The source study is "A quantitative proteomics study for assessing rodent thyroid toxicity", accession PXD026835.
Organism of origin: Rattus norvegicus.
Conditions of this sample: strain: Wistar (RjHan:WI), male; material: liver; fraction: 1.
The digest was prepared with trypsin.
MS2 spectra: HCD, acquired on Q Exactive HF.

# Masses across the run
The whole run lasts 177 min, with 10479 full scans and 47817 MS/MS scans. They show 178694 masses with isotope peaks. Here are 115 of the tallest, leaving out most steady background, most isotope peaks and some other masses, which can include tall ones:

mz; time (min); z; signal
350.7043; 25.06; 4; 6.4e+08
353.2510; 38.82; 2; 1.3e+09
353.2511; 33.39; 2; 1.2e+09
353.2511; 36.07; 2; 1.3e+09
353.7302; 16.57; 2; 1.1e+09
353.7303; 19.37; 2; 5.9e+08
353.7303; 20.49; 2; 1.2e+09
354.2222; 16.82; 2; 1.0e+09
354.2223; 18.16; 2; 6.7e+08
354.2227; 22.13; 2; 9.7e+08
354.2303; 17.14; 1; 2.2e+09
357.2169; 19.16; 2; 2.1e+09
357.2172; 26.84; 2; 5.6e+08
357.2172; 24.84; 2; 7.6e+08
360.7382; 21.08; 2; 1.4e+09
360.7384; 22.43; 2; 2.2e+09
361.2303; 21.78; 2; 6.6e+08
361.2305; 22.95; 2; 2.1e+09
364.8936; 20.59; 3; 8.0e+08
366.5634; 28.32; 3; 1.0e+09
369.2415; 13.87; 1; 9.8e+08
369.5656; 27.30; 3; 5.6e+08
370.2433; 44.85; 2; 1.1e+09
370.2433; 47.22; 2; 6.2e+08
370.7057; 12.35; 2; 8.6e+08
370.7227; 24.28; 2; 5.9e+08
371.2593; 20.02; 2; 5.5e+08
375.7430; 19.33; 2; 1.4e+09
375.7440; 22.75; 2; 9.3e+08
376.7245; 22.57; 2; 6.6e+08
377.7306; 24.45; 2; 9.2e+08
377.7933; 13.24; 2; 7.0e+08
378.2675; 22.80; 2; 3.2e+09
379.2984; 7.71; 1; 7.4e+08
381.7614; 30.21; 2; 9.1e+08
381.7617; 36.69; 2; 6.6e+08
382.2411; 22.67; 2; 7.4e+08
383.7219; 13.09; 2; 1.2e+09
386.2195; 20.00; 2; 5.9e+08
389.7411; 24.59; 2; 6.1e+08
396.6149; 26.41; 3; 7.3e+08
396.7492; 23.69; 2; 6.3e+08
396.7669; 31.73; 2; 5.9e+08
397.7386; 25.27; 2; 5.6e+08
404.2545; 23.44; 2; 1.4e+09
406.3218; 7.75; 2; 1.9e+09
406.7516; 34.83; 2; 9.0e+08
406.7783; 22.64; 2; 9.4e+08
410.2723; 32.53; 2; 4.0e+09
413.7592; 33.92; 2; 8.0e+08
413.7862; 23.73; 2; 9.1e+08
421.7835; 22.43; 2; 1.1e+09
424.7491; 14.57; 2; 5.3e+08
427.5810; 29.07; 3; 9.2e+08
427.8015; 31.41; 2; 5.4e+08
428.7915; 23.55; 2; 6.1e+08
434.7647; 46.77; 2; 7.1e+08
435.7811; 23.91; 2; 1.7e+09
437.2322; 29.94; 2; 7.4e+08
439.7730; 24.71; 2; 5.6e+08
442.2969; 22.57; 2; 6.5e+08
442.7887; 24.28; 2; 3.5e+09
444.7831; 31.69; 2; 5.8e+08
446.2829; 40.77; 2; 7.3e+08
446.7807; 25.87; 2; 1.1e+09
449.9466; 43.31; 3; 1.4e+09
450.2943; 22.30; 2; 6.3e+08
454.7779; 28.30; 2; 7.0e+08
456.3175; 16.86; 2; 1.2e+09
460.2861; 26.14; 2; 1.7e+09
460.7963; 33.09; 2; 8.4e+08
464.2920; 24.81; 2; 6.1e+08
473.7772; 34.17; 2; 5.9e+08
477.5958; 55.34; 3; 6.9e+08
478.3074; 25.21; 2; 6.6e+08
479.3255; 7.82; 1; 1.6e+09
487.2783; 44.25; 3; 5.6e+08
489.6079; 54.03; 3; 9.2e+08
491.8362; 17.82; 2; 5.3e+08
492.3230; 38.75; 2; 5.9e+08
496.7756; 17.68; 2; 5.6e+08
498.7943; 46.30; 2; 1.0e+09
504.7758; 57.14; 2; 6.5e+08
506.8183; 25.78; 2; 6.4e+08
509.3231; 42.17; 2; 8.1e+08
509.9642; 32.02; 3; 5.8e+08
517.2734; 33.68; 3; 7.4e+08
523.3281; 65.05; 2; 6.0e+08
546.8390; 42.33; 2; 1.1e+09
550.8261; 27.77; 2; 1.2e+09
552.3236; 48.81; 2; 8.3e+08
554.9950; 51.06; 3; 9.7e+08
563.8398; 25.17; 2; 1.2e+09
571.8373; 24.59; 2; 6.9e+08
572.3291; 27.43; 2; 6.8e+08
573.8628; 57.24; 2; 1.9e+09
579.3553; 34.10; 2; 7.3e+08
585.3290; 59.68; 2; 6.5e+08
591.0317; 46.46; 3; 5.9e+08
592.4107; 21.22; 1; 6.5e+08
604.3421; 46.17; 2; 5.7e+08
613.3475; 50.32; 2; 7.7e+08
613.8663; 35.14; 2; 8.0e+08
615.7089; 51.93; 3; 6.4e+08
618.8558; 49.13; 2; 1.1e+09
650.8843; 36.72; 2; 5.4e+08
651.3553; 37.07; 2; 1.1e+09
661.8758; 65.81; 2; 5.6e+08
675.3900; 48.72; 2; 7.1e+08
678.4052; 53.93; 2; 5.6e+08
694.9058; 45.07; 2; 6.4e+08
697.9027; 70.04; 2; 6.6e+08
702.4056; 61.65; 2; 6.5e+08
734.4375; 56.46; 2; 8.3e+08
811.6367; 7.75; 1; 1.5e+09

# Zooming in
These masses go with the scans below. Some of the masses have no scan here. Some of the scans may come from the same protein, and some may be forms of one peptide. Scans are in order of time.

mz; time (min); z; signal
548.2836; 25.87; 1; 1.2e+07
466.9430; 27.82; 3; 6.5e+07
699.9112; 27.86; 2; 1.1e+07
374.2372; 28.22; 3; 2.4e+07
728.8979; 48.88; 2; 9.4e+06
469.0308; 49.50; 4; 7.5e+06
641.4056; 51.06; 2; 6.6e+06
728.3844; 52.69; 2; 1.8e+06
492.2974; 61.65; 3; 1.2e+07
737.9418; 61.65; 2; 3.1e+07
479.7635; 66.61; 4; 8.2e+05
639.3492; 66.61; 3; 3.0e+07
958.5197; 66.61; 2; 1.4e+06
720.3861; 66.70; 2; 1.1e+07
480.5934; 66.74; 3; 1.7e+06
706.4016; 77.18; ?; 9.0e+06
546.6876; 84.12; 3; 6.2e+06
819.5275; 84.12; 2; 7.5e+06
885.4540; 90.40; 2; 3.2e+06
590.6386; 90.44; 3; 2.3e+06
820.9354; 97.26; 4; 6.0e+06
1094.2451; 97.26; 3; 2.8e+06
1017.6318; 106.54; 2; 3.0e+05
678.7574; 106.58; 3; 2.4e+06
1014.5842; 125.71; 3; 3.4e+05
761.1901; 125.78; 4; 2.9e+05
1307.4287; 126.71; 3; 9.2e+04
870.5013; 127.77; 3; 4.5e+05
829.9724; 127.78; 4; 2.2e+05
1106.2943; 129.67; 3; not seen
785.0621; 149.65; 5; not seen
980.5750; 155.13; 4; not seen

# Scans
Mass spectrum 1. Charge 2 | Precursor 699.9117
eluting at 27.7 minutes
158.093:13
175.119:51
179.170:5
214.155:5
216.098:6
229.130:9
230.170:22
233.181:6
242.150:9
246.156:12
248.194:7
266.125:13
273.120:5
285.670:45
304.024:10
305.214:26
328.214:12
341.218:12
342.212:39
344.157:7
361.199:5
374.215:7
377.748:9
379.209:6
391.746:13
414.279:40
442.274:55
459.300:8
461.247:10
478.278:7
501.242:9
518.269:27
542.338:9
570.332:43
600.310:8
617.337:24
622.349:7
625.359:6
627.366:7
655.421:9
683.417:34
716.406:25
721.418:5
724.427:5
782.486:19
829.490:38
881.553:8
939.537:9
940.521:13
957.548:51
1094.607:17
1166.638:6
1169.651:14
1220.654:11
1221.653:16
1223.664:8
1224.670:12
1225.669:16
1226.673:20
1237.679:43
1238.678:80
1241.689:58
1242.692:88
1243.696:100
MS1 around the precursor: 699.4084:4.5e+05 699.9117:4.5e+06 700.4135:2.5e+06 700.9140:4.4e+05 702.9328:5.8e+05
Assignments:
175.12	y1 +R
246.16	y2 +A
374.22	y3 +Q
461.25	y4 +S
518.27	y5 +G
617.34	y6 +V
716.41	y7 +V
829.49	y8 +L
957.55	y9 +Q
442.27	b1 +[TMTpro]-H
570.33	b2 +Q
683.42	b3 +L
782.49	b4 +V
881.55	b5 +V
158.09	y1-NH3
229.13	y2-NH3
501.24	y5-NH3
600.31	y6-NH3
939.54	y9-H2O
940.52	y9-NH3
414.28	a1
542.34	a2
655.42	a3
273.12	internal GSQ
341.22	internal QLV
344.16	internal GSQA
305.21	intact tag
Rank 1: [TMTpro]-HQLVVGSQAR, 0.99

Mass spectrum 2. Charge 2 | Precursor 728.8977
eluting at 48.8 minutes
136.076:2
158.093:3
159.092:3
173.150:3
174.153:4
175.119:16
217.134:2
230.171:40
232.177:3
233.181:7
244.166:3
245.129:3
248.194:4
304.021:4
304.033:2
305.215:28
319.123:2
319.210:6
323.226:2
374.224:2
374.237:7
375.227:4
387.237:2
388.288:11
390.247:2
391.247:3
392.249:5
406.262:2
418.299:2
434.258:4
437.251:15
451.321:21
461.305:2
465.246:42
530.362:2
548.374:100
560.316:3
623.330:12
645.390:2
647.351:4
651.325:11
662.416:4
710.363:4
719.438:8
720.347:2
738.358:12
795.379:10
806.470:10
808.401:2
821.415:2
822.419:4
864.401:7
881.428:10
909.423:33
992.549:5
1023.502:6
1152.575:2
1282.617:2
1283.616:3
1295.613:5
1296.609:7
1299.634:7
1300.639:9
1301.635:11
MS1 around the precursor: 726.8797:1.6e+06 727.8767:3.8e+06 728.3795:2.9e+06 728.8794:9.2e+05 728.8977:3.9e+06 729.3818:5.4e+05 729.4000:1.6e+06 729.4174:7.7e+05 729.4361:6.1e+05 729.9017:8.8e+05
Assignments:
451.32	y1 +K[TMTpro]
548.37	y2 +P
662.42	y3 +N
719.44	y4 +G
806.47	y5 +S
992.55	y6 +W
465.25	b1 +[TMTpro]-C[Carbamidomethyl]
651.33	b2 +W
738.36	b3 +S
795.38	b4 +G
909.42	b5 +N
530.36	y2-H2O
645.39	y3-NH3
720.35	b3-H2O
437.25	a1
623.33	a2
710.36	a3
881.43	a5
159.09	Imm-W
305.22	intact tag
Rank 1: [TMTpro]-C[Carbamidomethyl]WSGNPK[TMTpro], 0.99

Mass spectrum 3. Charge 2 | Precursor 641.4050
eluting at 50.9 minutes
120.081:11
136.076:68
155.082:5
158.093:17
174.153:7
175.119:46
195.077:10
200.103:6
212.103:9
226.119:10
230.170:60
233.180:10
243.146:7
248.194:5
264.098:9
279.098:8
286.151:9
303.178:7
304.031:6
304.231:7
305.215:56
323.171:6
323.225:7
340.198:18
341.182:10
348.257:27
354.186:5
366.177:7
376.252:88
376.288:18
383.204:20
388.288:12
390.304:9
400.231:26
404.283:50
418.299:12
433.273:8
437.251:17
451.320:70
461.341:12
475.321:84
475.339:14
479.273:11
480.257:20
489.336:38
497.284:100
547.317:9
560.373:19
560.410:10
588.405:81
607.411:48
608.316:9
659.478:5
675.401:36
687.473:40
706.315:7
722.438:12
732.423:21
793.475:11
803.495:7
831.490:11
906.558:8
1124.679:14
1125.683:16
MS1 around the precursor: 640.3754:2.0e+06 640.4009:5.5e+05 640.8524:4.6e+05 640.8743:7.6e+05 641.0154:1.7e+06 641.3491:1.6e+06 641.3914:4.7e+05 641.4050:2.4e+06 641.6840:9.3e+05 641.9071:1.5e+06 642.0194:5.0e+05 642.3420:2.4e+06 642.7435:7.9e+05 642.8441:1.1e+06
Assignments:
451.32	y1 +K[TMTpro]
607.41	y3 +GV
722.44	y4 +D
793.48	y5 +A
906.56	y6 +I
376.25	b1 +[TMTpro]-A
489.34	b2 +I
560.37	b3 +A
675.40	b4 +D
732.42	b5 +G
831.49	b6 +V
348.26	a1
461.34	a2
803.50	a6
305.22	intact tag
Rank 1: [TMTpro]-AIADGVK[TMTpro], 0.99

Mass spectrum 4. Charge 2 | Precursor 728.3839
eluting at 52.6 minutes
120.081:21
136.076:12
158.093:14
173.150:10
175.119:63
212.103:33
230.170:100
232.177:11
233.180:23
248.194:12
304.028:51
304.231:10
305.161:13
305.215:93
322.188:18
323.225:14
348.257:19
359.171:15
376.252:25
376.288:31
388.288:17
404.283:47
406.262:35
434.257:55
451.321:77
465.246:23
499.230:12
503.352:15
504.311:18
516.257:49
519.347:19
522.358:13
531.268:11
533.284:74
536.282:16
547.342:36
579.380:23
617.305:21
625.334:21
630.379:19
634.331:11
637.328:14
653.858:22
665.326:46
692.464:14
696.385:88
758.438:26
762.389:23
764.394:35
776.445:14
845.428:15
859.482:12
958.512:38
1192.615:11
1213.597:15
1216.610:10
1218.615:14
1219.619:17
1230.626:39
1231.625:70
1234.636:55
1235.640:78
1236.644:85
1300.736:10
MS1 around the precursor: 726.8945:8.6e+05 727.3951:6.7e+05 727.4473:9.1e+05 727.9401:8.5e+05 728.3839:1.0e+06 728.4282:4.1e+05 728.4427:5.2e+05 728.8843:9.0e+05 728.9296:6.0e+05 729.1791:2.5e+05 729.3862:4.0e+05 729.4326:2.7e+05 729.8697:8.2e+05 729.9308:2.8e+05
Assignments:
175.12	y1 +R
322.19	y2 +F
533.28	y4 +PN
634.33	y5 +T
762.39	y6 +Q
434.26	b1 +[TMTpro]-E
547.34	b2 +L
158.09	y1-NH3
305.16	y2-NH3
516.26	y4-NH3
617.31	y5-NH3
845.43	y7-CH4SO
958.51	y8-CH4SO
630.38	b3-CH4SO
758.44	b4-CH4SO
859.48	b5-CH4SO
406.26	a1
519.35	a2
696.39	precursor-CH4SO^2
359.17	internal PNF
120.08	Imm-F
305.22	intact tag
Rank 1: [TMTpro]-ELM[Oxidation]QTPNFR, 0.99

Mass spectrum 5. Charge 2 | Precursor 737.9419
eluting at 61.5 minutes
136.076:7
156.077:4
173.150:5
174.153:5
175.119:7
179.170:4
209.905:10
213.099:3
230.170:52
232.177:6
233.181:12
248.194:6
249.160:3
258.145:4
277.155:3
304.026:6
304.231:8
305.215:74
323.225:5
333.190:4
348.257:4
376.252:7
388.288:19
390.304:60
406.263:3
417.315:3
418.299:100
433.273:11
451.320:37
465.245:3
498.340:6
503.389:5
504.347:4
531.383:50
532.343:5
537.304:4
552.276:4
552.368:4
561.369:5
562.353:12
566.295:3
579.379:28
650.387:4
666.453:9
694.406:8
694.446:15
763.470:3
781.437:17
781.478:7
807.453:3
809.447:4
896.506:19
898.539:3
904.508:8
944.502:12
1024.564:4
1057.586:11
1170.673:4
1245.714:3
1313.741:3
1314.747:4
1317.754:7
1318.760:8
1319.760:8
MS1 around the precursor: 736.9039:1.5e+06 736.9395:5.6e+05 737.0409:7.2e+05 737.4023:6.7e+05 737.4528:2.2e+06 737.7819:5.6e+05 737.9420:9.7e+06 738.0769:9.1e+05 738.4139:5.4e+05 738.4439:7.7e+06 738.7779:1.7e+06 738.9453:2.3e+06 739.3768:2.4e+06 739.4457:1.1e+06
Assignments:
451.32	y1 +K[TMTpro]
579.38	y2 +Q
694.41	y3 +D
781.44	y4 +S
944.50	y5 +Y
1057.59	y6 +L
418.30	b1 +[TMTpro]-I
531.38	b2 +L
694.45	b3 +Y
781.48	b4 +S
896.51	b5 +D
1024.56	b6 +Q
561.37	y2-H2O
562.35	y2-NH3
763.47	b4-H2O
390.30	a1
503.39	a2
666.45	a3
249.16	internal LY-CO
277.16	internal LY
136.08	Imm-Y
305.22	intact tag
Rank 1: [TMTpro]-ILYSDQK[TMTpro], 0.99

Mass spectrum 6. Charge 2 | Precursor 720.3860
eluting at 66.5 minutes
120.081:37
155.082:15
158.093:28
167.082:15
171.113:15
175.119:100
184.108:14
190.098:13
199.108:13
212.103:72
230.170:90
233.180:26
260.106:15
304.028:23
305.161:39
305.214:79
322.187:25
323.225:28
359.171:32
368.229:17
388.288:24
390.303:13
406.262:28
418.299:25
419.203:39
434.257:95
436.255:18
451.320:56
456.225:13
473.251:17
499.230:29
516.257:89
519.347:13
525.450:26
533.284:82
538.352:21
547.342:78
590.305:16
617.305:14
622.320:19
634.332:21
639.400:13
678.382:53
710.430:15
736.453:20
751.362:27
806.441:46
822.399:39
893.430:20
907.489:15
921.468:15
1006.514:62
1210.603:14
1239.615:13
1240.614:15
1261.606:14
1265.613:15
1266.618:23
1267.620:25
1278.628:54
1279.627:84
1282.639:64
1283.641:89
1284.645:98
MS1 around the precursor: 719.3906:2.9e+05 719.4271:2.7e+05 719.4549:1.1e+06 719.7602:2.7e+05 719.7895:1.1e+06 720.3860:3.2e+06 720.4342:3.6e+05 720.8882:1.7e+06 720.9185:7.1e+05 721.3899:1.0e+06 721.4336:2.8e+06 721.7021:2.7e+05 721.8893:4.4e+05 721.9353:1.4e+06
Relative to scan 4, the neutral mass is about 16.00 Da lighter. Recurring here: scan 4's b1, b2, y1, y2, y4 and y5.
Assignments:
175.12	y1 +R
322.19	y2 +F
533.28	y4 +PN
634.33	y5 +T
893.43	y7 +MQ
1006.51	y8 +L
434.26	b1 +[TMTpro]-E
547.34	b2 +L
678.38	b3 +M
806.44	b4 +Q
907.49	b5 +T
158.09	y1-NH3
305.16	y2-NH3
419.20	y3-NH3
516.26	y4-NH3
617.31	y5-NH3
406.26	a1
519.35	a2
359.17	internal PNF
120.08	Imm-F
305.21	intact tag
Rank 1: [TMTpro]-ELMQTPNFR, 0.99

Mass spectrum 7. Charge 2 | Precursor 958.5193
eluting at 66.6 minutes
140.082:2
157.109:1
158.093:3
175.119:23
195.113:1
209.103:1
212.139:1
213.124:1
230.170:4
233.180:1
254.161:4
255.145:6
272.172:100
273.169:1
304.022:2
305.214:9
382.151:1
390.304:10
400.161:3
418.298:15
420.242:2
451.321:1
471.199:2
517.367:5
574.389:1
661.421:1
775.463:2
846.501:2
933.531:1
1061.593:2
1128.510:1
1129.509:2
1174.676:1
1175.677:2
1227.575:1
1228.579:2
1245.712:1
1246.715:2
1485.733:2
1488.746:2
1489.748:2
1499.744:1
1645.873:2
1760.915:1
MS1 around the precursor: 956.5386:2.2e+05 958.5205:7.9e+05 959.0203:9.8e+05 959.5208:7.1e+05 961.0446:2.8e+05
Assignments:
175.12	y1 +R
272.17	y2 +P
418.30	b1 +[TMTpro]-I
517.37	b2 +V
574.39	b3 +G
661.42	b4 +S
775.46	b5 +N
846.50	b6 +A
933.53	b7 +S
1061.59	b8 +Q
1174.68	b9 +L
1245.71	b10 +A
157.11	y1-H2O
158.09	y1-NH3
254.16	y2-H2O
255.15	y2-NH3
390.30	a1
209.10	internal AH
400.16	internal HFD
471.20	internal AHFD
305.21	intact tag
1175.68	b9 iso1
Rank 1: [TMTpro]-IVGSNASQLAHFDPR, 0.99

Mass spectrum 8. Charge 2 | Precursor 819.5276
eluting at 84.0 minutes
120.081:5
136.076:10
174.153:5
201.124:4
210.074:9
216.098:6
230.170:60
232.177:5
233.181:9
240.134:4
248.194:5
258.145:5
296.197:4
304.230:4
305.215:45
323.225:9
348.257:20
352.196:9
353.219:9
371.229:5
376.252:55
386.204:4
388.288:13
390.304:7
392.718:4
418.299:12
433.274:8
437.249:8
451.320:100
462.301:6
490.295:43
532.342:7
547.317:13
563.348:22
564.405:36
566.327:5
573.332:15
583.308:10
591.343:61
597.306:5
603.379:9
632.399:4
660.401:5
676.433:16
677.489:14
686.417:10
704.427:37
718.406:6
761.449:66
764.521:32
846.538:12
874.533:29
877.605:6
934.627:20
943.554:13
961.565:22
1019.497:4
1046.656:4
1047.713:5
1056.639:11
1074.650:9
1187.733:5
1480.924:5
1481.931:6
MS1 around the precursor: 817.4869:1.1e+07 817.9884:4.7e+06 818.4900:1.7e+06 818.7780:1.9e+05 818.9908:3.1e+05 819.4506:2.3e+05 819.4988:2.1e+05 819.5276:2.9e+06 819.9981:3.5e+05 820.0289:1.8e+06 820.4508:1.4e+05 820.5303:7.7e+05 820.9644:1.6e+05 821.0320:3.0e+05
Assignments:
451.32	y1 +K[TMTpro]
564.41	y2 +I
677.49	y3 +L
764.52	y4 +S
877.61	y5 +I
934.63	y6 +G
1047.71	y7 +I
376.25	b1 +[TMTpro]-A
490.30	b2 +N
591.34	b3 +T
704.43	b4 +I
761.45	b5 +G
874.53	b6 +I
961.57	b7 +S
1074.65	b8 +L
1187.73	b9 +I
573.33	b3-H2O
686.42	b4-H2O
943.55	b7-H2O
1056.64	b8-H2O
348.26	a1
462.30	a2
563.35	a3
676.43	a4
846.54	a6
1046.66	a8
201.12	internal IS
216.10	internal NT
240.13	internal GIS-H2O
258.15	internal GIS
371.23	internal IGIS
386.20	internal NTIG
305.22	intact tag
Rank 1: [TMTpro]-ANTIGISLIK[TMTpro], 0.99

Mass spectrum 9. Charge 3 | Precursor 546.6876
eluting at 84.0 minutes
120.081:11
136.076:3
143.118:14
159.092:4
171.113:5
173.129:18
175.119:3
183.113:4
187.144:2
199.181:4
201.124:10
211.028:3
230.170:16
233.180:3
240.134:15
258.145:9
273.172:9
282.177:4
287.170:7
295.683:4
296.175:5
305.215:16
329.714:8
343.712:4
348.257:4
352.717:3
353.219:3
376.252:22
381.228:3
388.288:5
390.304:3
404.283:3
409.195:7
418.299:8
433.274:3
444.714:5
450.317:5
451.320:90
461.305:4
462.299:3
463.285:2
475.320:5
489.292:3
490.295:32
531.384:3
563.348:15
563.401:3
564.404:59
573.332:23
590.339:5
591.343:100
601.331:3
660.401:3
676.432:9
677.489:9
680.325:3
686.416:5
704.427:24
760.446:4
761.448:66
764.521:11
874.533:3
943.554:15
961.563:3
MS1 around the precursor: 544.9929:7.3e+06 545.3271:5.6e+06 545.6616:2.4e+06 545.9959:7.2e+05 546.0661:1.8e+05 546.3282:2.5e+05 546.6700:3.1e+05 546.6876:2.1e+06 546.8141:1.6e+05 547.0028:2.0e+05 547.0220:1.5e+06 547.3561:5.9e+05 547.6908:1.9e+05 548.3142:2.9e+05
The same neutral mass as scan 8, in a different charge state and at about the same time. Recurring here: that scan's b4, b5, b6, b7, y1, y2, y3 and y4.
Assignments:
451.32	y1 +K[TMTpro]
564.40	y2 +I
677.49	y3 +L
764.52	y4 +S
376.25	b1 +[TMTpro]-A
490.30	b2 +N
591.34	b3 +T
704.43	b4 +I
761.45	b5 +G
874.53	b6 +I
961.56	b7 +S
573.33	b3-H2O
686.42	b4-H2O
943.55	b7-H2O
348.26	a1
462.30	a2
563.35	a3
676.43	a4
143.12	internal IG-CO
171.11	internal IG
173.13	internal IS-CO
183.11	internal IS-H2O
201.12	internal IS
240.13	internal GIS-H2O
258.15	internal GIS
305.22	intact tag
Rank 1: [TMTpro]-ANTIGISLIK[TMTpro], 0.99

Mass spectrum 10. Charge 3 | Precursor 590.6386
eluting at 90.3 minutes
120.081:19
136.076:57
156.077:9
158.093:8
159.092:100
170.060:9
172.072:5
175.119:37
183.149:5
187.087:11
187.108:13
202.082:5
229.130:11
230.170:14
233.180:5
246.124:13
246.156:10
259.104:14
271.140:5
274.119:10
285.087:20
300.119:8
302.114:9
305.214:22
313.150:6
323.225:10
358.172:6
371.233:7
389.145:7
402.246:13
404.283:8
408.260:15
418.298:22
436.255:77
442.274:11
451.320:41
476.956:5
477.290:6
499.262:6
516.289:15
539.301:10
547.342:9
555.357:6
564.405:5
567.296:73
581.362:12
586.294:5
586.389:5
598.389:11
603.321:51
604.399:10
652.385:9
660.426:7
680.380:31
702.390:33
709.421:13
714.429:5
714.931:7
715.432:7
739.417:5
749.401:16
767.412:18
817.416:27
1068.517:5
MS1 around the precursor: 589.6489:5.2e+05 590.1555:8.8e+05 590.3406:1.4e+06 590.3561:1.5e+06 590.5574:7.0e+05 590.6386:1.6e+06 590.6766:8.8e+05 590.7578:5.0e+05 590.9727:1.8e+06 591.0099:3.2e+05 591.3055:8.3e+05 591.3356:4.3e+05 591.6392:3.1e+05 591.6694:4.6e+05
Assignments:
175.12	y1 +R
246.16	y2 +A
402.25	y4 +GV
516.29	y5 +N
603.32	y6 +S
702.39	y7 +V
817.42	y8 +D
436.26	b1 +[TMTpro]-M
567.30	b2 +M
680.38	b3 +L
767.41	b4 +S
1068.52	b6 +WD
158.09	y1-NH3
229.13	y2-NH3
499.26	y5-NH3
586.29	y6-NH3
749.40	b4-H2O
408.26	a1
539.30	a2
652.39	a3
739.42	a4
172.07	internal NG
187.11	internal VS
202.08	internal SN
246.12	internal SW-CO
259.10	internal SNG
271.14	internal NGV
274.12	internal SW
302.11	internal WD
358.17	internal VSNG
389.15	internal SWD
159.09	Imm-W
305.21	intact tag
Rank 1: [TMTpro]-MMLSWDVSNGVAR, 0.99

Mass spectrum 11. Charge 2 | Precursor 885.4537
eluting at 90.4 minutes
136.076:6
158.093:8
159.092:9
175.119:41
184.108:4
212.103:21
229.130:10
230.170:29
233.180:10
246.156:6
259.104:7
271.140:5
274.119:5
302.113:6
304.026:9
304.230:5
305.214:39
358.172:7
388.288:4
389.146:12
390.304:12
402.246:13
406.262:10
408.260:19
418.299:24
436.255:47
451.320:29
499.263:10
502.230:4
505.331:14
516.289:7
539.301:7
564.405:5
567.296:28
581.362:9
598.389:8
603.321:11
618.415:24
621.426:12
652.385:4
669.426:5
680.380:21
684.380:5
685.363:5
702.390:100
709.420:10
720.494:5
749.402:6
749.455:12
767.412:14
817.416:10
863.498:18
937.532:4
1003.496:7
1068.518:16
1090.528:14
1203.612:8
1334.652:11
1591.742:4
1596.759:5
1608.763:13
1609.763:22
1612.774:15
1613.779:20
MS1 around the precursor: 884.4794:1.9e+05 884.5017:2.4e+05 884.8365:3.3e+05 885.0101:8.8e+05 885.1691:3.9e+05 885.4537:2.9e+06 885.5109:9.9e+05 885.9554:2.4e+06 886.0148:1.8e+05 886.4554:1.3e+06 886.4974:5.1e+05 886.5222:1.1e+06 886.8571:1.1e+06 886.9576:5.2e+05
Same neutral mass as scan 10, in a different charge state and at about the same time. Recurring here: that scan's b6, y1, y2, y4, y5, y6, y7 and y8.
Assignments:
175.12	y1 +R
246.16	y2 +A
402.25	y4 +GV
516.29	y5 +N
603.32	y6 +S
702.39	y7 +V
817.42	y8 +D
1003.50	y9 +W
1090.53	y10 +S
1203.61	y11 +L
1334.65	y12 +M
436.26	b1 +[TMTpro]-M
567.30	b2 +M
680.38	b3 +L
767.41	b4 +S
1068.52	b6 +WD
158.09	y1-NH3
229.13	y2-NH3
499.26	y5-NH3
684.38	y7-H2O
685.36	y7-NH3
749.40	b4-H2O
408.26	a1
539.30	a2
652.39	a3
259.10	internal SNG
271.14	internal NGV
274.12	internal SW
302.11	internal WD
358.17	internal VSNG
389.15	internal SWD
502.23	internal LSWD
159.09	Imm-W
305.21	intact tag
Rank 1: [TMTpro]-MMLSWDVSNGVAR, 0.99

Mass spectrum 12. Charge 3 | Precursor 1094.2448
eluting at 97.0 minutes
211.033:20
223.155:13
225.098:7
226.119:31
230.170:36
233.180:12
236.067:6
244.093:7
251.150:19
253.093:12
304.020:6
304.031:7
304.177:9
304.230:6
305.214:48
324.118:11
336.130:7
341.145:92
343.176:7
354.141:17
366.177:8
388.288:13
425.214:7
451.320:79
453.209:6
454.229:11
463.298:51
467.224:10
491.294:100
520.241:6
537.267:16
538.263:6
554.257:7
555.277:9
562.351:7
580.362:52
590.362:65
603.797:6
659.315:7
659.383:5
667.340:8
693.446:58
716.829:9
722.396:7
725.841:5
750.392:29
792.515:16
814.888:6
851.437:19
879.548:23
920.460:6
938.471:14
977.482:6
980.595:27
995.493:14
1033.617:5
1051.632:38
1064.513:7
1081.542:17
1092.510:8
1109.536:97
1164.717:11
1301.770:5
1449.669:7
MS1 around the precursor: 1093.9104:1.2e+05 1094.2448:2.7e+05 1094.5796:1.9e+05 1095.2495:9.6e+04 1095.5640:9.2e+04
Assignments:
451.32	y1 +K[TMTpro]
580.36	y2 +E
693.45	y3 +L
792.52	y4 +V
879.55	y5 +S
980.60	y6 +T
1051.63	y7 +A
1164.72	y8 +L
1301.77	y9 +H
491.29	b1 +[TMTpro]-W
590.36	b2 +V
750.39	b3 +C[Carbamidomethyl]
851.44	b4 +T
938.47	b5 +S
995.49	b6 +G
1109.54	b7 +N
1449.67	b10 +PQD
562.35	y2-H2O
1033.62	y7-H2O
920.46	b5-H2O
977.48	b6-H2O
1092.51	b7-NH3
463.30	a1
722.40	a3
1081.54	a7
223.16	internal HL-CO
225.10	internal DH-CO
226.12	internal PQ
244.09	internal QD
251.15	internal HL
253.09	internal DH
336.13	internal TDH-H2O
341.15	internal PQD
354.14	internal TDH
366.18	internal DHL
453.21	internal VTDH
454.23	internal PQDL
467.22	internal TDHL
555.28	internal PQDLT
305.21	intact tag
Rank 1: [TMTpro]-WVC[Carbamidomethyl]TSGNPQDLTVTDHLATSVLEK[TMTpro] as its M+1 isotope, 0.99

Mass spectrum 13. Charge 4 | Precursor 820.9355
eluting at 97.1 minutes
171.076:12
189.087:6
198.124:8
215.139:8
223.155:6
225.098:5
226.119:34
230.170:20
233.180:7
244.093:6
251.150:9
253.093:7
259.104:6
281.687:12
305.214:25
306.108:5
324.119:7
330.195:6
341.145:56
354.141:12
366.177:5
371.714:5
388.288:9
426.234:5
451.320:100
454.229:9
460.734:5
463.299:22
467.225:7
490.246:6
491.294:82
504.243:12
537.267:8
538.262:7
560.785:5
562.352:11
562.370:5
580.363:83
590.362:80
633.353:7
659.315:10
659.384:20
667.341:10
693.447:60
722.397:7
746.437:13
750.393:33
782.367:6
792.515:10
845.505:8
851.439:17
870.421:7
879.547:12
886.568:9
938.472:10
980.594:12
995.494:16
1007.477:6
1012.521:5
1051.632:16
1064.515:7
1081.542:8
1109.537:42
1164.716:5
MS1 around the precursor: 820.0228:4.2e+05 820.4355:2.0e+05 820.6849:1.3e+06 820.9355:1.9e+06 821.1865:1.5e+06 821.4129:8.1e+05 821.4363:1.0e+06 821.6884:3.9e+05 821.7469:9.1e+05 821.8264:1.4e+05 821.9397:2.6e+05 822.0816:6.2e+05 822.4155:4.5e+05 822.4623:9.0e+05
Assignments:
451.32	y1 +K[TMTpro]
580.36	y2 +E
693.45	y3 +L
792.52	y4 +V
879.55	y5 +S
980.59	y6 +T
1051.63	y7 +A
1164.72	y8 +L
491.29	b1 +[TMTpro]-W
590.36	b2 +V
750.39	b3 +C[Carbamidomethyl]
851.44	b4 +T
938.47	b5 +S
995.49	b6 +G
1109.54	b7 +N
562.35	y2-H2O
463.30	a1
562.37	a2
722.40	a3
1081.54	a7
171.08	internal TS-H2O
189.09	internal TS
198.12	internal PQ-CO
215.14	internal LT
223.16	internal HL-CO
225.10	internal DH-CO
226.12	internal PQ
244.09	internal QD
251.15	internal HL
253.09	internal DH
259.10	internal SGN
341.15	internal PQD
354.14	internal TDH
366.18	internal DHL
454.23	internal PQDL
467.23	internal TDHL
305.21	intact tag
Rank 1: [TMTpro]-WVC[Carbamidomethyl]TSGNPQDLTVTDHLATSVLEK[TMTpro] as its M+1 isotope, 0.99

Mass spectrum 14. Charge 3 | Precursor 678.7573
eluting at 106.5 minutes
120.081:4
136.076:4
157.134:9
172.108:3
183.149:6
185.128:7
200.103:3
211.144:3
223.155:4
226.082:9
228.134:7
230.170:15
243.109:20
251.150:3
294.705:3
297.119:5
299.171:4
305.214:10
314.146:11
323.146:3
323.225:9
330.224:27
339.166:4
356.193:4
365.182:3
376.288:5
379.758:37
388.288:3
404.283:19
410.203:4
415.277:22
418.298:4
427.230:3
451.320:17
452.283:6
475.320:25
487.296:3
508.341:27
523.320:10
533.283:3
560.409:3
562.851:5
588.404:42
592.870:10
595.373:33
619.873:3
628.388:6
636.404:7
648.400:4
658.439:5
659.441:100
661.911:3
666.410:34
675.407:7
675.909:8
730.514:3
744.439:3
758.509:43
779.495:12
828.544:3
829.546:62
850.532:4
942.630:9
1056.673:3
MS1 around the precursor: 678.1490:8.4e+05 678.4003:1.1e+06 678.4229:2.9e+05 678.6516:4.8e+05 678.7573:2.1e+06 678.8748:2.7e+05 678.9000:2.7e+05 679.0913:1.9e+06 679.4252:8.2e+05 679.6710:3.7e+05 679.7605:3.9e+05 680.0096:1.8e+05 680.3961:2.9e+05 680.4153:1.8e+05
Assignments:
451.32	y1 +K[TMTpro]
508.34	y2 +G
595.37	y3 +S
666.41	y4 +A
779.50	y5 +I
850.53	y6 +A
404.28	b1 +[TMTpro]-V
475.32	b2 +A
588.40	b3 +I
659.44	b4 +A
758.51	b5 +V
829.55	b6 +A
942.63	b7 +I
1056.67	b8 +N
648.40	y4-H2O
376.29	a1
560.41	a3
730.51	a5
157.13	internal AI-CO
172.11	internal QA-CO
185.13	internal AI
200.10	internal QA
228.13	internal IN
243.11	internal NQ
299.17	internal AIN
314.15	internal NQA
356.19	internal INQ
427.23	internal AINQ
305.21	intact tag
Rank 1: [TMTpro]-VAIAVAINQAIASGK[TMTpro], 0.99

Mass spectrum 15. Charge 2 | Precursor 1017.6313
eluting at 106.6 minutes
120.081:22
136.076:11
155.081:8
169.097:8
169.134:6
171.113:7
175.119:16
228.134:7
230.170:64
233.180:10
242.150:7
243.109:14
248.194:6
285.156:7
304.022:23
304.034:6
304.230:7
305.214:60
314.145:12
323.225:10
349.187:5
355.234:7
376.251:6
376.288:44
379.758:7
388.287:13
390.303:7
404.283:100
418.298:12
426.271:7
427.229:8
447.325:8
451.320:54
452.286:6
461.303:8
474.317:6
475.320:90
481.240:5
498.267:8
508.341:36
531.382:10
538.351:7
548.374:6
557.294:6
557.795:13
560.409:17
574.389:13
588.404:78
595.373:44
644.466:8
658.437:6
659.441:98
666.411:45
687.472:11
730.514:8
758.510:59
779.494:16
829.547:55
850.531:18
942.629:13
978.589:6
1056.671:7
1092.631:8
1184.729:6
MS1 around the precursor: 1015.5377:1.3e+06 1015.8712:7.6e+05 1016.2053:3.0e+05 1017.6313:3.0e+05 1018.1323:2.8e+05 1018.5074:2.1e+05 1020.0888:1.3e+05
Same neutral mass as scan 14, at another charge and at about the same time. The peaks in common include that scan's b7, b8, y1, y2, y3, y4, y5 and y6.
Assignments:
451.32	y1 +K[TMTpro]
508.34	y2 +G
595.37	y3 +S
666.41	y4 +A
779.49	y5 +I
850.53	y6 +A
978.59	y7 +Q
1092.63	y8 +N
404.28	b1 +[TMTpro]-V
475.32	b2 +A
588.40	b3 +I
659.44	b4 +A
758.51	b5 +V
829.55	b6 +A
942.63	b7 +I
1056.67	b8 +N
1184.73	b9 +Q
376.29	a1
447.33	a2
560.41	a3
730.51	a5
171.11	internal AV
228.13	internal IN
242.15	internal AVA
243.11	internal NQ
314.15	internal NQA
355.23	internal AIAV
427.23	internal AINQ
305.21	intact tag
Rank 1: [TMTpro]-VAIAVAINQAIASGK[TMTpro], 0.99

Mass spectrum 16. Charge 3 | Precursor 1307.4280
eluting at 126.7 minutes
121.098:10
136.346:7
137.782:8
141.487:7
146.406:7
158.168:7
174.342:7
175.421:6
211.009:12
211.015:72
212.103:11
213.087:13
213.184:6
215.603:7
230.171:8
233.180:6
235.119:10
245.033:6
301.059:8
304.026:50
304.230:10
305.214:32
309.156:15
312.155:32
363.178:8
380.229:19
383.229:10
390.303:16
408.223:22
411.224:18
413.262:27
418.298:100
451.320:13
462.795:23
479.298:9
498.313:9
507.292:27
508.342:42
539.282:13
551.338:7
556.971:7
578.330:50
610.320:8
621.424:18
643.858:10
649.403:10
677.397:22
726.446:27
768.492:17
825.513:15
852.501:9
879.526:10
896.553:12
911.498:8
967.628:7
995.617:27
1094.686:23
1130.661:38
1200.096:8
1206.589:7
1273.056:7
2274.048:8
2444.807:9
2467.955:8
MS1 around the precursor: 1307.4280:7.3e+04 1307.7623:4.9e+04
Assignments:
451.32	y1 +K[TMTpro]
508.34	y2 +G
621.42	y3 +I
768.49	y4 +F
896.55	y5 +Q
1130.66	y7 +PH
418.30	b1 +[TMTpro]-L
726.45	b4 +PPN
825.51	b5 +V
995.62	b7 +VA
1094.69	b8 +V
879.53	y5-NH3
390.30	a1
967.63	a7
309.16	internal PPN
312.16	internal VPD
363.18	internal PHQ
408.22	internal PPNV
411.22	internal VPDV
507.29	internal PPNVV
539.28	internal PDVVQ
578.33	internal PPNVVA
610.32	internal PDVVQA
305.21	intact tag
Rank 1: [TMTpro]-LPPNVVAVPDVVQAATGADILVFVVPHQFIGK[TMTpro] as its M+1 isotope, 0.90

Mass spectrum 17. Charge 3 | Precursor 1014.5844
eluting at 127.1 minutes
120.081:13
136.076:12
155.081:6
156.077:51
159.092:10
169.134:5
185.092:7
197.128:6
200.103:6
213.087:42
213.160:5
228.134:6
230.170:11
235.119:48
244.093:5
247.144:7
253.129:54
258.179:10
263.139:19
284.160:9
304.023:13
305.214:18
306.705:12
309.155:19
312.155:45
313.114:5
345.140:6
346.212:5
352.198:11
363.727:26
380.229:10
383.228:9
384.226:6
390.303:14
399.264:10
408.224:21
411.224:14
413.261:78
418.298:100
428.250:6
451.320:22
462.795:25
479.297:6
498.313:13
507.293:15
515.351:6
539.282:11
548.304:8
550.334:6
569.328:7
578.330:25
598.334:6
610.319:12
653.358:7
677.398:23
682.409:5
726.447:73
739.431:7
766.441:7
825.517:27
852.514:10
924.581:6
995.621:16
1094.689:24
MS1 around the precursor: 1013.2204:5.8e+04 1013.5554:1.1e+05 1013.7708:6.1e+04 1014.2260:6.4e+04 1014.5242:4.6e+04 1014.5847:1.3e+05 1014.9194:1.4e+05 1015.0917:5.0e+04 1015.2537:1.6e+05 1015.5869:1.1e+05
Assignments:
156.08	y1 +H
253.13	y2 +P
352.20	y3 +V
598.33	y5 +FV
418.30	b1 +[TMTpro]-L
515.35	b2 +P
726.45	b4 +PN
825.52	b5 +V
924.58	b6 +V
995.62	b7 +A
1094.69	b8 +V
235.12	y2-H2O
390.30	a1
244.09	internal GAD
309.16	internal PPN
312.16	internal VPD
345.14	internal TGAD
346.21	internal VFV
384.23	internal NVVA
408.22	internal PPNV
411.22	internal VPDV
507.29	internal PPNVV
539.28	internal PDVVQ
578.33	internal PPNVVA
610.32	internal PDVVQA
120.08	Imm-F
305.21	intact tag
Rank 1: [TMTpro]-LPPNVVAVPDVVQAATGADILVFVVPH, 0.90

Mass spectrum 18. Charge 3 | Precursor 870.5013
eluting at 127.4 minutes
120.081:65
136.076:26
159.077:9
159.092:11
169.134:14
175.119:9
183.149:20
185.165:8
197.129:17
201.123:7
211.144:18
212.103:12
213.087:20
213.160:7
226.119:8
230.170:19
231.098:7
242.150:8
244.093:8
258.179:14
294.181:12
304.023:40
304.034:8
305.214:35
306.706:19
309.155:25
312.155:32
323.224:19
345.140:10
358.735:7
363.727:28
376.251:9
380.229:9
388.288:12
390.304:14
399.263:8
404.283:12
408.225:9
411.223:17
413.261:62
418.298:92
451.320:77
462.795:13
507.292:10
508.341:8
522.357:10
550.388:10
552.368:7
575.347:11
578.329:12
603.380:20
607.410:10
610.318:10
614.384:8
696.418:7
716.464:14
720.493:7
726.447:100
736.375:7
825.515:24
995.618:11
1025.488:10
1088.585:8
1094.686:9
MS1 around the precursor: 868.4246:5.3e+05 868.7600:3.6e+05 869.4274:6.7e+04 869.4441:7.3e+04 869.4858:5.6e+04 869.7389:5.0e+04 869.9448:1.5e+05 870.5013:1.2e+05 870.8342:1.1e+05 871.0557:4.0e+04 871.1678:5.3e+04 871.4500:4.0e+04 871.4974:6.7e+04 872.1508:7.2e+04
Compared with scan 17, the neutral mass is about 432.25 Da lighter. The peaks in common include scan 17's b1, b4, b5, b7 and b8.
Assignments:
418.30	b1 +[TMTpro]-L
726.45	b4 +PPN
825.52	b5 +V
995.62	b7 +VA
1094.69	b8 +V
390.30	a1
244.09	internal GAD
309.16	internal PPN
312.16	internal VPD
345.14	internal TGAD
408.23	internal PPNV
411.22	internal VPDV
507.29	internal PPNVV
578.33	internal PPNVVA
610.32	internal PDVVQA
120.08	Imm-F
305.21	intact tag
Rank 1: [TMTpro]-LPPNVVAVPDVVQAATGADILVF, 0.60 / none of these, 0.40

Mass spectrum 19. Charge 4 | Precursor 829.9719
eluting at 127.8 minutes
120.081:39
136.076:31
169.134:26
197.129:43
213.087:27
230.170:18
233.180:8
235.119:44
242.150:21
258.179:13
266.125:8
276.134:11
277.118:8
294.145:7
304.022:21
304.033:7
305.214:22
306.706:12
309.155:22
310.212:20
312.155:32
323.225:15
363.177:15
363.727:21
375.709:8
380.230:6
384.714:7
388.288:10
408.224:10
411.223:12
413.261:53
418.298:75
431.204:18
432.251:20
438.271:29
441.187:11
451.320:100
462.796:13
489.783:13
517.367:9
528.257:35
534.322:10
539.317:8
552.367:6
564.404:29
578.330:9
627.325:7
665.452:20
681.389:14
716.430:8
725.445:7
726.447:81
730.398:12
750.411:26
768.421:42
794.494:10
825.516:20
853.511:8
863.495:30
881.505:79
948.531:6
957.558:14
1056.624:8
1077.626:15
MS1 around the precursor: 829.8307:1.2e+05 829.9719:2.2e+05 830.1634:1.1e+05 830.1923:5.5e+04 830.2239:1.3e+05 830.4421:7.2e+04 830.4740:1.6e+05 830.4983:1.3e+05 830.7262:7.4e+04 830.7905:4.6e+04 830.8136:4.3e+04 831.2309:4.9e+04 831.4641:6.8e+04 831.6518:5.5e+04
Against scan 17, this peptide measures about 275.13 Da heavier. Shared peaks include that scan's b1, b4 and b5. Shifted by that mass: that scan's y1 to 431.20 (y3 here), y2 to 528.26 (y4 here), y3 to 627.33 (y5 here).
Assignments:
294.15	y2 +QF
431.20	y3 +H
528.26	y4 +P
627.33	y5 +V
418.30	b1 +[TMTpro]-L
726.45	b4 +PPN
825.52	b5 +V
276.13	y2-H2O
277.12	y2-NH3
309.16	internal PPN
312.16	internal VPD
363.18	internal PHQ
408.22	internal PPNV
411.22	internal VPDV
578.33	internal PPNVVA
120.08	Imm-F
305.21	intact tag
Rank 1: [TMTpro]-LPPNVVAVPDVVQAATGADILVFVVPHQF, 0.90

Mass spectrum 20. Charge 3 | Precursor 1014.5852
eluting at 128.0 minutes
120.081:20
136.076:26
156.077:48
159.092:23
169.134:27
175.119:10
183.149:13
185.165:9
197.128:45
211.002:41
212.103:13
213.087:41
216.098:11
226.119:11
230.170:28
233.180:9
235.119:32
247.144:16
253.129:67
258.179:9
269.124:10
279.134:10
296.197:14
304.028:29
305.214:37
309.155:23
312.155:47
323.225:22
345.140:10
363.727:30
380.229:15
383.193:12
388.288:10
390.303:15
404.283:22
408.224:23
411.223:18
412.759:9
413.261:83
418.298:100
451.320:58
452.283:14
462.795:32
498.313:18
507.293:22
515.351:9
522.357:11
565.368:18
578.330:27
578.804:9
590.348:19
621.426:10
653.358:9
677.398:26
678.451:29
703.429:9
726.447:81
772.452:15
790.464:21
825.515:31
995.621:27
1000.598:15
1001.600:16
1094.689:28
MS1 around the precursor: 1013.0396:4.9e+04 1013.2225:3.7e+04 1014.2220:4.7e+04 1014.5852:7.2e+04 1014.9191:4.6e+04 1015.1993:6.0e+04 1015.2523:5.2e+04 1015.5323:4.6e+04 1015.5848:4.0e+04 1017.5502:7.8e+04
The same precursor as scan 17. Shared peaks include scan 17's b1, b2, b4, b5, b7, b8, y1 and y2.
Assignments:
156.08	y1 +H
253.13	y2 +P
418.30	b1 +[TMTpro]-L
515.35	b2 +P
726.45	b4 +PN
825.52	b5 +V
995.62	b7 +VA
1094.69	b8 +V
235.12	y2-H2O
390.30	a1
296.20	internal VVP
309.16	internal PPN
312.16	internal VPD
345.14	internal TGAD
383.19	internal AVPD
408.22	internal PPNV
411.22	internal VPDV
507.29	internal PPNVV
578.33	internal PPNVVA
120.08	Imm-F
305.21	intact tag
Rank 1: [TMTpro]-LPPNVVAVPDVVQAATGADILVFVVPH, 0.90

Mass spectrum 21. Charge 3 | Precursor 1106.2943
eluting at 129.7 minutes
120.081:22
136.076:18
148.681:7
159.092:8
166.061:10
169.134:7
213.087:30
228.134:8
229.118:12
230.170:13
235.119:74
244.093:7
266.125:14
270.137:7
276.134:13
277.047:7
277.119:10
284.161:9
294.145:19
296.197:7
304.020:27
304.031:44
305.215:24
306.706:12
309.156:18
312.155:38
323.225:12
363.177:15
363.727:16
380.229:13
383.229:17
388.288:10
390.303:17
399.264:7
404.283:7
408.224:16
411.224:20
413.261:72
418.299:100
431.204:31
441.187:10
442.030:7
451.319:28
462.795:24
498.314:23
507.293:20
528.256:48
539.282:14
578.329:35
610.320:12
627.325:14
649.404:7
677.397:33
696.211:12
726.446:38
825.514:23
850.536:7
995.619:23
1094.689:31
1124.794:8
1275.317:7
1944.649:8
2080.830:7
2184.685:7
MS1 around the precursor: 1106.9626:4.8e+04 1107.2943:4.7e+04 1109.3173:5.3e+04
Same neutral mass as scan 19, in a different charge state, but 2 min later. The peaks in common include that scan's b1, b4, b5, y2, y3, y4 and y5.
Assignments:
294.15	y2 +QF
431.20	y3 +H
528.26	y4 +P
627.33	y5 +V
418.30	b1 +[TMTpro]-L
726.45	b4 +PPN
825.51	b5 +V
995.62	b7 +VA
1094.69	b8 +V
276.13	y2-H2O
277.12	y2-NH3
390.30	a1
244.09	internal GAD
296.20	internal VVP
309.16	internal PPN
312.16	internal VPD
363.18	internal PHQ
408.22	internal PPNV
411.22	internal VPDV
507.29	internal PPNVV
539.28	internal PDVVQ
578.33	internal PPNVVA
610.32	internal PDVVQA
120.08	Imm-F
305.22	intact tag
Rank 1: [TMTpro]-LPPNVVAVPDVVQAATGADILVFVVPHQF, 0.90

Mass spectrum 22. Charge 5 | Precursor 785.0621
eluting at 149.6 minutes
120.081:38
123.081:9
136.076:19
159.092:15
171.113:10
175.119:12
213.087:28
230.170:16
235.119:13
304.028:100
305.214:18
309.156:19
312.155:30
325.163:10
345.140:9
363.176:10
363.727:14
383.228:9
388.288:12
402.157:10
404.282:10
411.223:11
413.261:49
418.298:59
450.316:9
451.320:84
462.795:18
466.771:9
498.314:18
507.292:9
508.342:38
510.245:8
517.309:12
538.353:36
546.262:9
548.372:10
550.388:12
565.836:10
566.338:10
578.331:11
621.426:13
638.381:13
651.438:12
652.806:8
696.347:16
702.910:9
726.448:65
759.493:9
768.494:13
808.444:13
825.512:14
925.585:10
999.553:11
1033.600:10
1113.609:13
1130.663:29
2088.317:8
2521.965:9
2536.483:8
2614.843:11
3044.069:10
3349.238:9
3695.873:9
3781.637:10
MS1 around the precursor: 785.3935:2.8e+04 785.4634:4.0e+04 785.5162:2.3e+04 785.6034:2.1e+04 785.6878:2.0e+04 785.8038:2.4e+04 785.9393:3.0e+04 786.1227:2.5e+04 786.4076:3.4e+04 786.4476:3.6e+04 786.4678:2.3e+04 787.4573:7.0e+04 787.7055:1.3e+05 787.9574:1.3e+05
Assignments:
451.32	y1 +K[TMTpro]
508.34	y2 +G
621.43	y3 +I
768.49	y4 +F
517.31	y6^2 +HQ
1130.66	y7 +P
565.84	y7^2
418.30	b1 +[TMTpro]-L
726.45	b4 +PPN
825.51	b5 +V
309.16	internal PPN
312.16	internal VPD
345.14	internal TGAD
363.18	internal PHQ
411.22	internal VPDV
507.29	internal PPNVV
510.25	internal PHQF
578.33	internal PPNVVA
120.08	Imm-F
305.21	intact tag
566.34	y7^2 iso1
Rank 1: [TMTpro]-LPPNVVAVPDVVQAATGADILVFVVPHQFIGK[TMTpro] as its M+2 isotope, 0.90

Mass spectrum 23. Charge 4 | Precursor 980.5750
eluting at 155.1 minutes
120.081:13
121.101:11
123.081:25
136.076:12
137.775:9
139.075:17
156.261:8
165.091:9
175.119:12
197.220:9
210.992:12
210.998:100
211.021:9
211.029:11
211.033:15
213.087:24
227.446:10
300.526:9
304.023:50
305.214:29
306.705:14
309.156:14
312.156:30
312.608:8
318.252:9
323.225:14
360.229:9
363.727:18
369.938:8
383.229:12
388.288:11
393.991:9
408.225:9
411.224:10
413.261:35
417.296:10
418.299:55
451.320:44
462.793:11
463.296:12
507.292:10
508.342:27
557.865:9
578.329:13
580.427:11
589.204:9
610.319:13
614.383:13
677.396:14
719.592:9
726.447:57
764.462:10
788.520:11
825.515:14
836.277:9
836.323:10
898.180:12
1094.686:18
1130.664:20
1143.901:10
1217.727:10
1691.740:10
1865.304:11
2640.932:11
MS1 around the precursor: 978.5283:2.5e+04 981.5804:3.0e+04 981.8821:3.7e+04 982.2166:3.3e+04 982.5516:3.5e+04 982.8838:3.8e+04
Relative to scan 21, the neutral mass is about 602.41 Da heavier. The peaks in common include that scan's b1, b4, b5 and b8. Moved by the same mass: that scan's y4 to 1130.66 (y7 here).
Assignments:
451.32	y1 +K[TMTpro]
508.34	y2 +G
1130.66	y7
418.30	b1 +[TMTpro]-L
726.45	b4 +PPN
825.52	b5 +V
1094.69	b8 +VAV
309.16	internal PPN
312.16	internal VPD
360.23	internal LVF
408.23	internal PPNV
411.22	internal VPDV
507.29	internal PPNVV
578.33	internal PPNVVA
610.32	internal PDVVQA
120.08	Imm-F
305.21	intact tag
Rank 1: [TMTpro]-LPPNVVAVPDVVQAATGADILVFVVPHQFIGK[TMTpro], 0.60 / none of these, 0.40

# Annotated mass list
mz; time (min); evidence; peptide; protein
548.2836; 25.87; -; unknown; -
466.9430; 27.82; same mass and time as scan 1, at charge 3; [TMTpro]-HQLVVGSQAR; Uroc1
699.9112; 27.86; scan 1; [TMTpro]-HQLVVGSQAR; Uroc1
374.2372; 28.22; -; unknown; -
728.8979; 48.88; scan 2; [TMTpro]-C[Carbamidomethyl]WSGNPK[TMTpro]; Uroc1
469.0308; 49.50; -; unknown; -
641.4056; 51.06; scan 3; [TMTpro]-AIADGVK[TMTpro]; Uroc1
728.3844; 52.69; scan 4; [TMTpro]-ELM[Oxidation]QTPNFR; Gpd1
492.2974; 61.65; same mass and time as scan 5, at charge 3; [TMTpro]-ILYSDQK[TMTpro]; Uroc1
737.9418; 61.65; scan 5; [TMTpro]-ILYSDQK[TMTpro]; Uroc1
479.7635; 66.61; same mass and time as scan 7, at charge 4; [TMTpro]-IVGSNASQLAHFDPR; Gpd1
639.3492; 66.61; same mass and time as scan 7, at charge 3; [TMTpro]-IVGSNASQLAHFDPR; Gpd1
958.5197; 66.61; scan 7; [TMTpro]-IVGSNASQLAHFDPR; Gpd1
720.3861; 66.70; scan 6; [TMTpro]-ELMQTPNFR; Gpd1
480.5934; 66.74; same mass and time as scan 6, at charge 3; [TMTpro]-ELMQTPNFR; Gpd1
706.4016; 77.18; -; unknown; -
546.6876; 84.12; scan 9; [TMTpro]-ANTIGISLIK[TMTpro]; Gpd1
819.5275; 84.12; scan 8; [TMTpro]-ANTIGISLIK[TMTpro]; Gpd1
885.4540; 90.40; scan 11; [TMTpro]-MMLSWDVSNGVAR; Uroc1
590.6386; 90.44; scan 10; [TMTpro]-MMLSWDVSNGVAR; Uroc1
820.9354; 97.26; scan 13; [TMTpro]-WVC[Carbamidomethyl]TSGNPQDLTVTDHLATSVLEK[TMTpro] as its M+1 isotope; Uroc1
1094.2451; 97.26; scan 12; [TMTpro]-WVC[Carbamidomethyl]TSGNPQDLTVTDHLATSVLEK[TMTpro] as its M+1 isotope; Uroc1
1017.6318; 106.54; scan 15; [TMTpro]-VAIAVAINQAIASGK[TMTpro]; Uroc1
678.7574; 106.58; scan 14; [TMTpro]-VAIAVAINQAIASGK[TMTpro]; Uroc1
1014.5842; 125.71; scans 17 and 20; [TMTpro]-LPPNVVAVPDVVQAATGADILVFVVPH; Gpd1
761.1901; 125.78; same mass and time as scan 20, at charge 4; [TMTpro]-LPPNVVAVPDVVQAATGADILVFVVPH; Gpd1
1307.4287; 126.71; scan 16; [TMTpro]-LPPNVVAVPDVVQAATGADILVFVVPHQFIGK[TMTpro] as its M+1 isotope; Gpd1
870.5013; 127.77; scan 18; [TMTpro]-LPPNVVAVPDVVQAATGADILVF (uncertain); Gpd1, if the peptide is right
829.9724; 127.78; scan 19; [TMTpro]-LPPNVVAVPDVVQAATGADILVFVVPHQF; Gpd1
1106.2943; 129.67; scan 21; [TMTpro]-LPPNVVAVPDVVQAATGADILVFVVPHQF; Gpd1
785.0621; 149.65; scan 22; [TMTpro]-LPPNVVAVPDVVQAATGADILVFVVPHQFIGK[TMTpro] as its M+2 isotope; Gpd1
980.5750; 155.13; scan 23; [TMTpro]-LPPNVVAVPDVVQAATGADILVFVVPHQFIGK[TMTpro] (uncertain); Gpd1, if the peptide is right

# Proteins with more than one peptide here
- Scans 1, 2, 3, 5, 10, 11, 12, 13, 14 and 15: 7 peptides of Urocanate hydratase (Uroc1, D3ZIC2). These scans cover residues 451-481, 501-517, 520-534, 621-633 and 635-641 of its 676 residues.
- Scans 4, 6, 7, 8, 9, 16, 17, 19, 20, 21 and 22: 6 peptides of Glycerol-3-phosphate dehydrogenase [NAD(+)], cytoplasmic (Gpd1, O35077). These scans cover residues 21-35, 69-100, 111-120 and 179-187 of its 349 residues. Scans 18 and 23 may belong here too.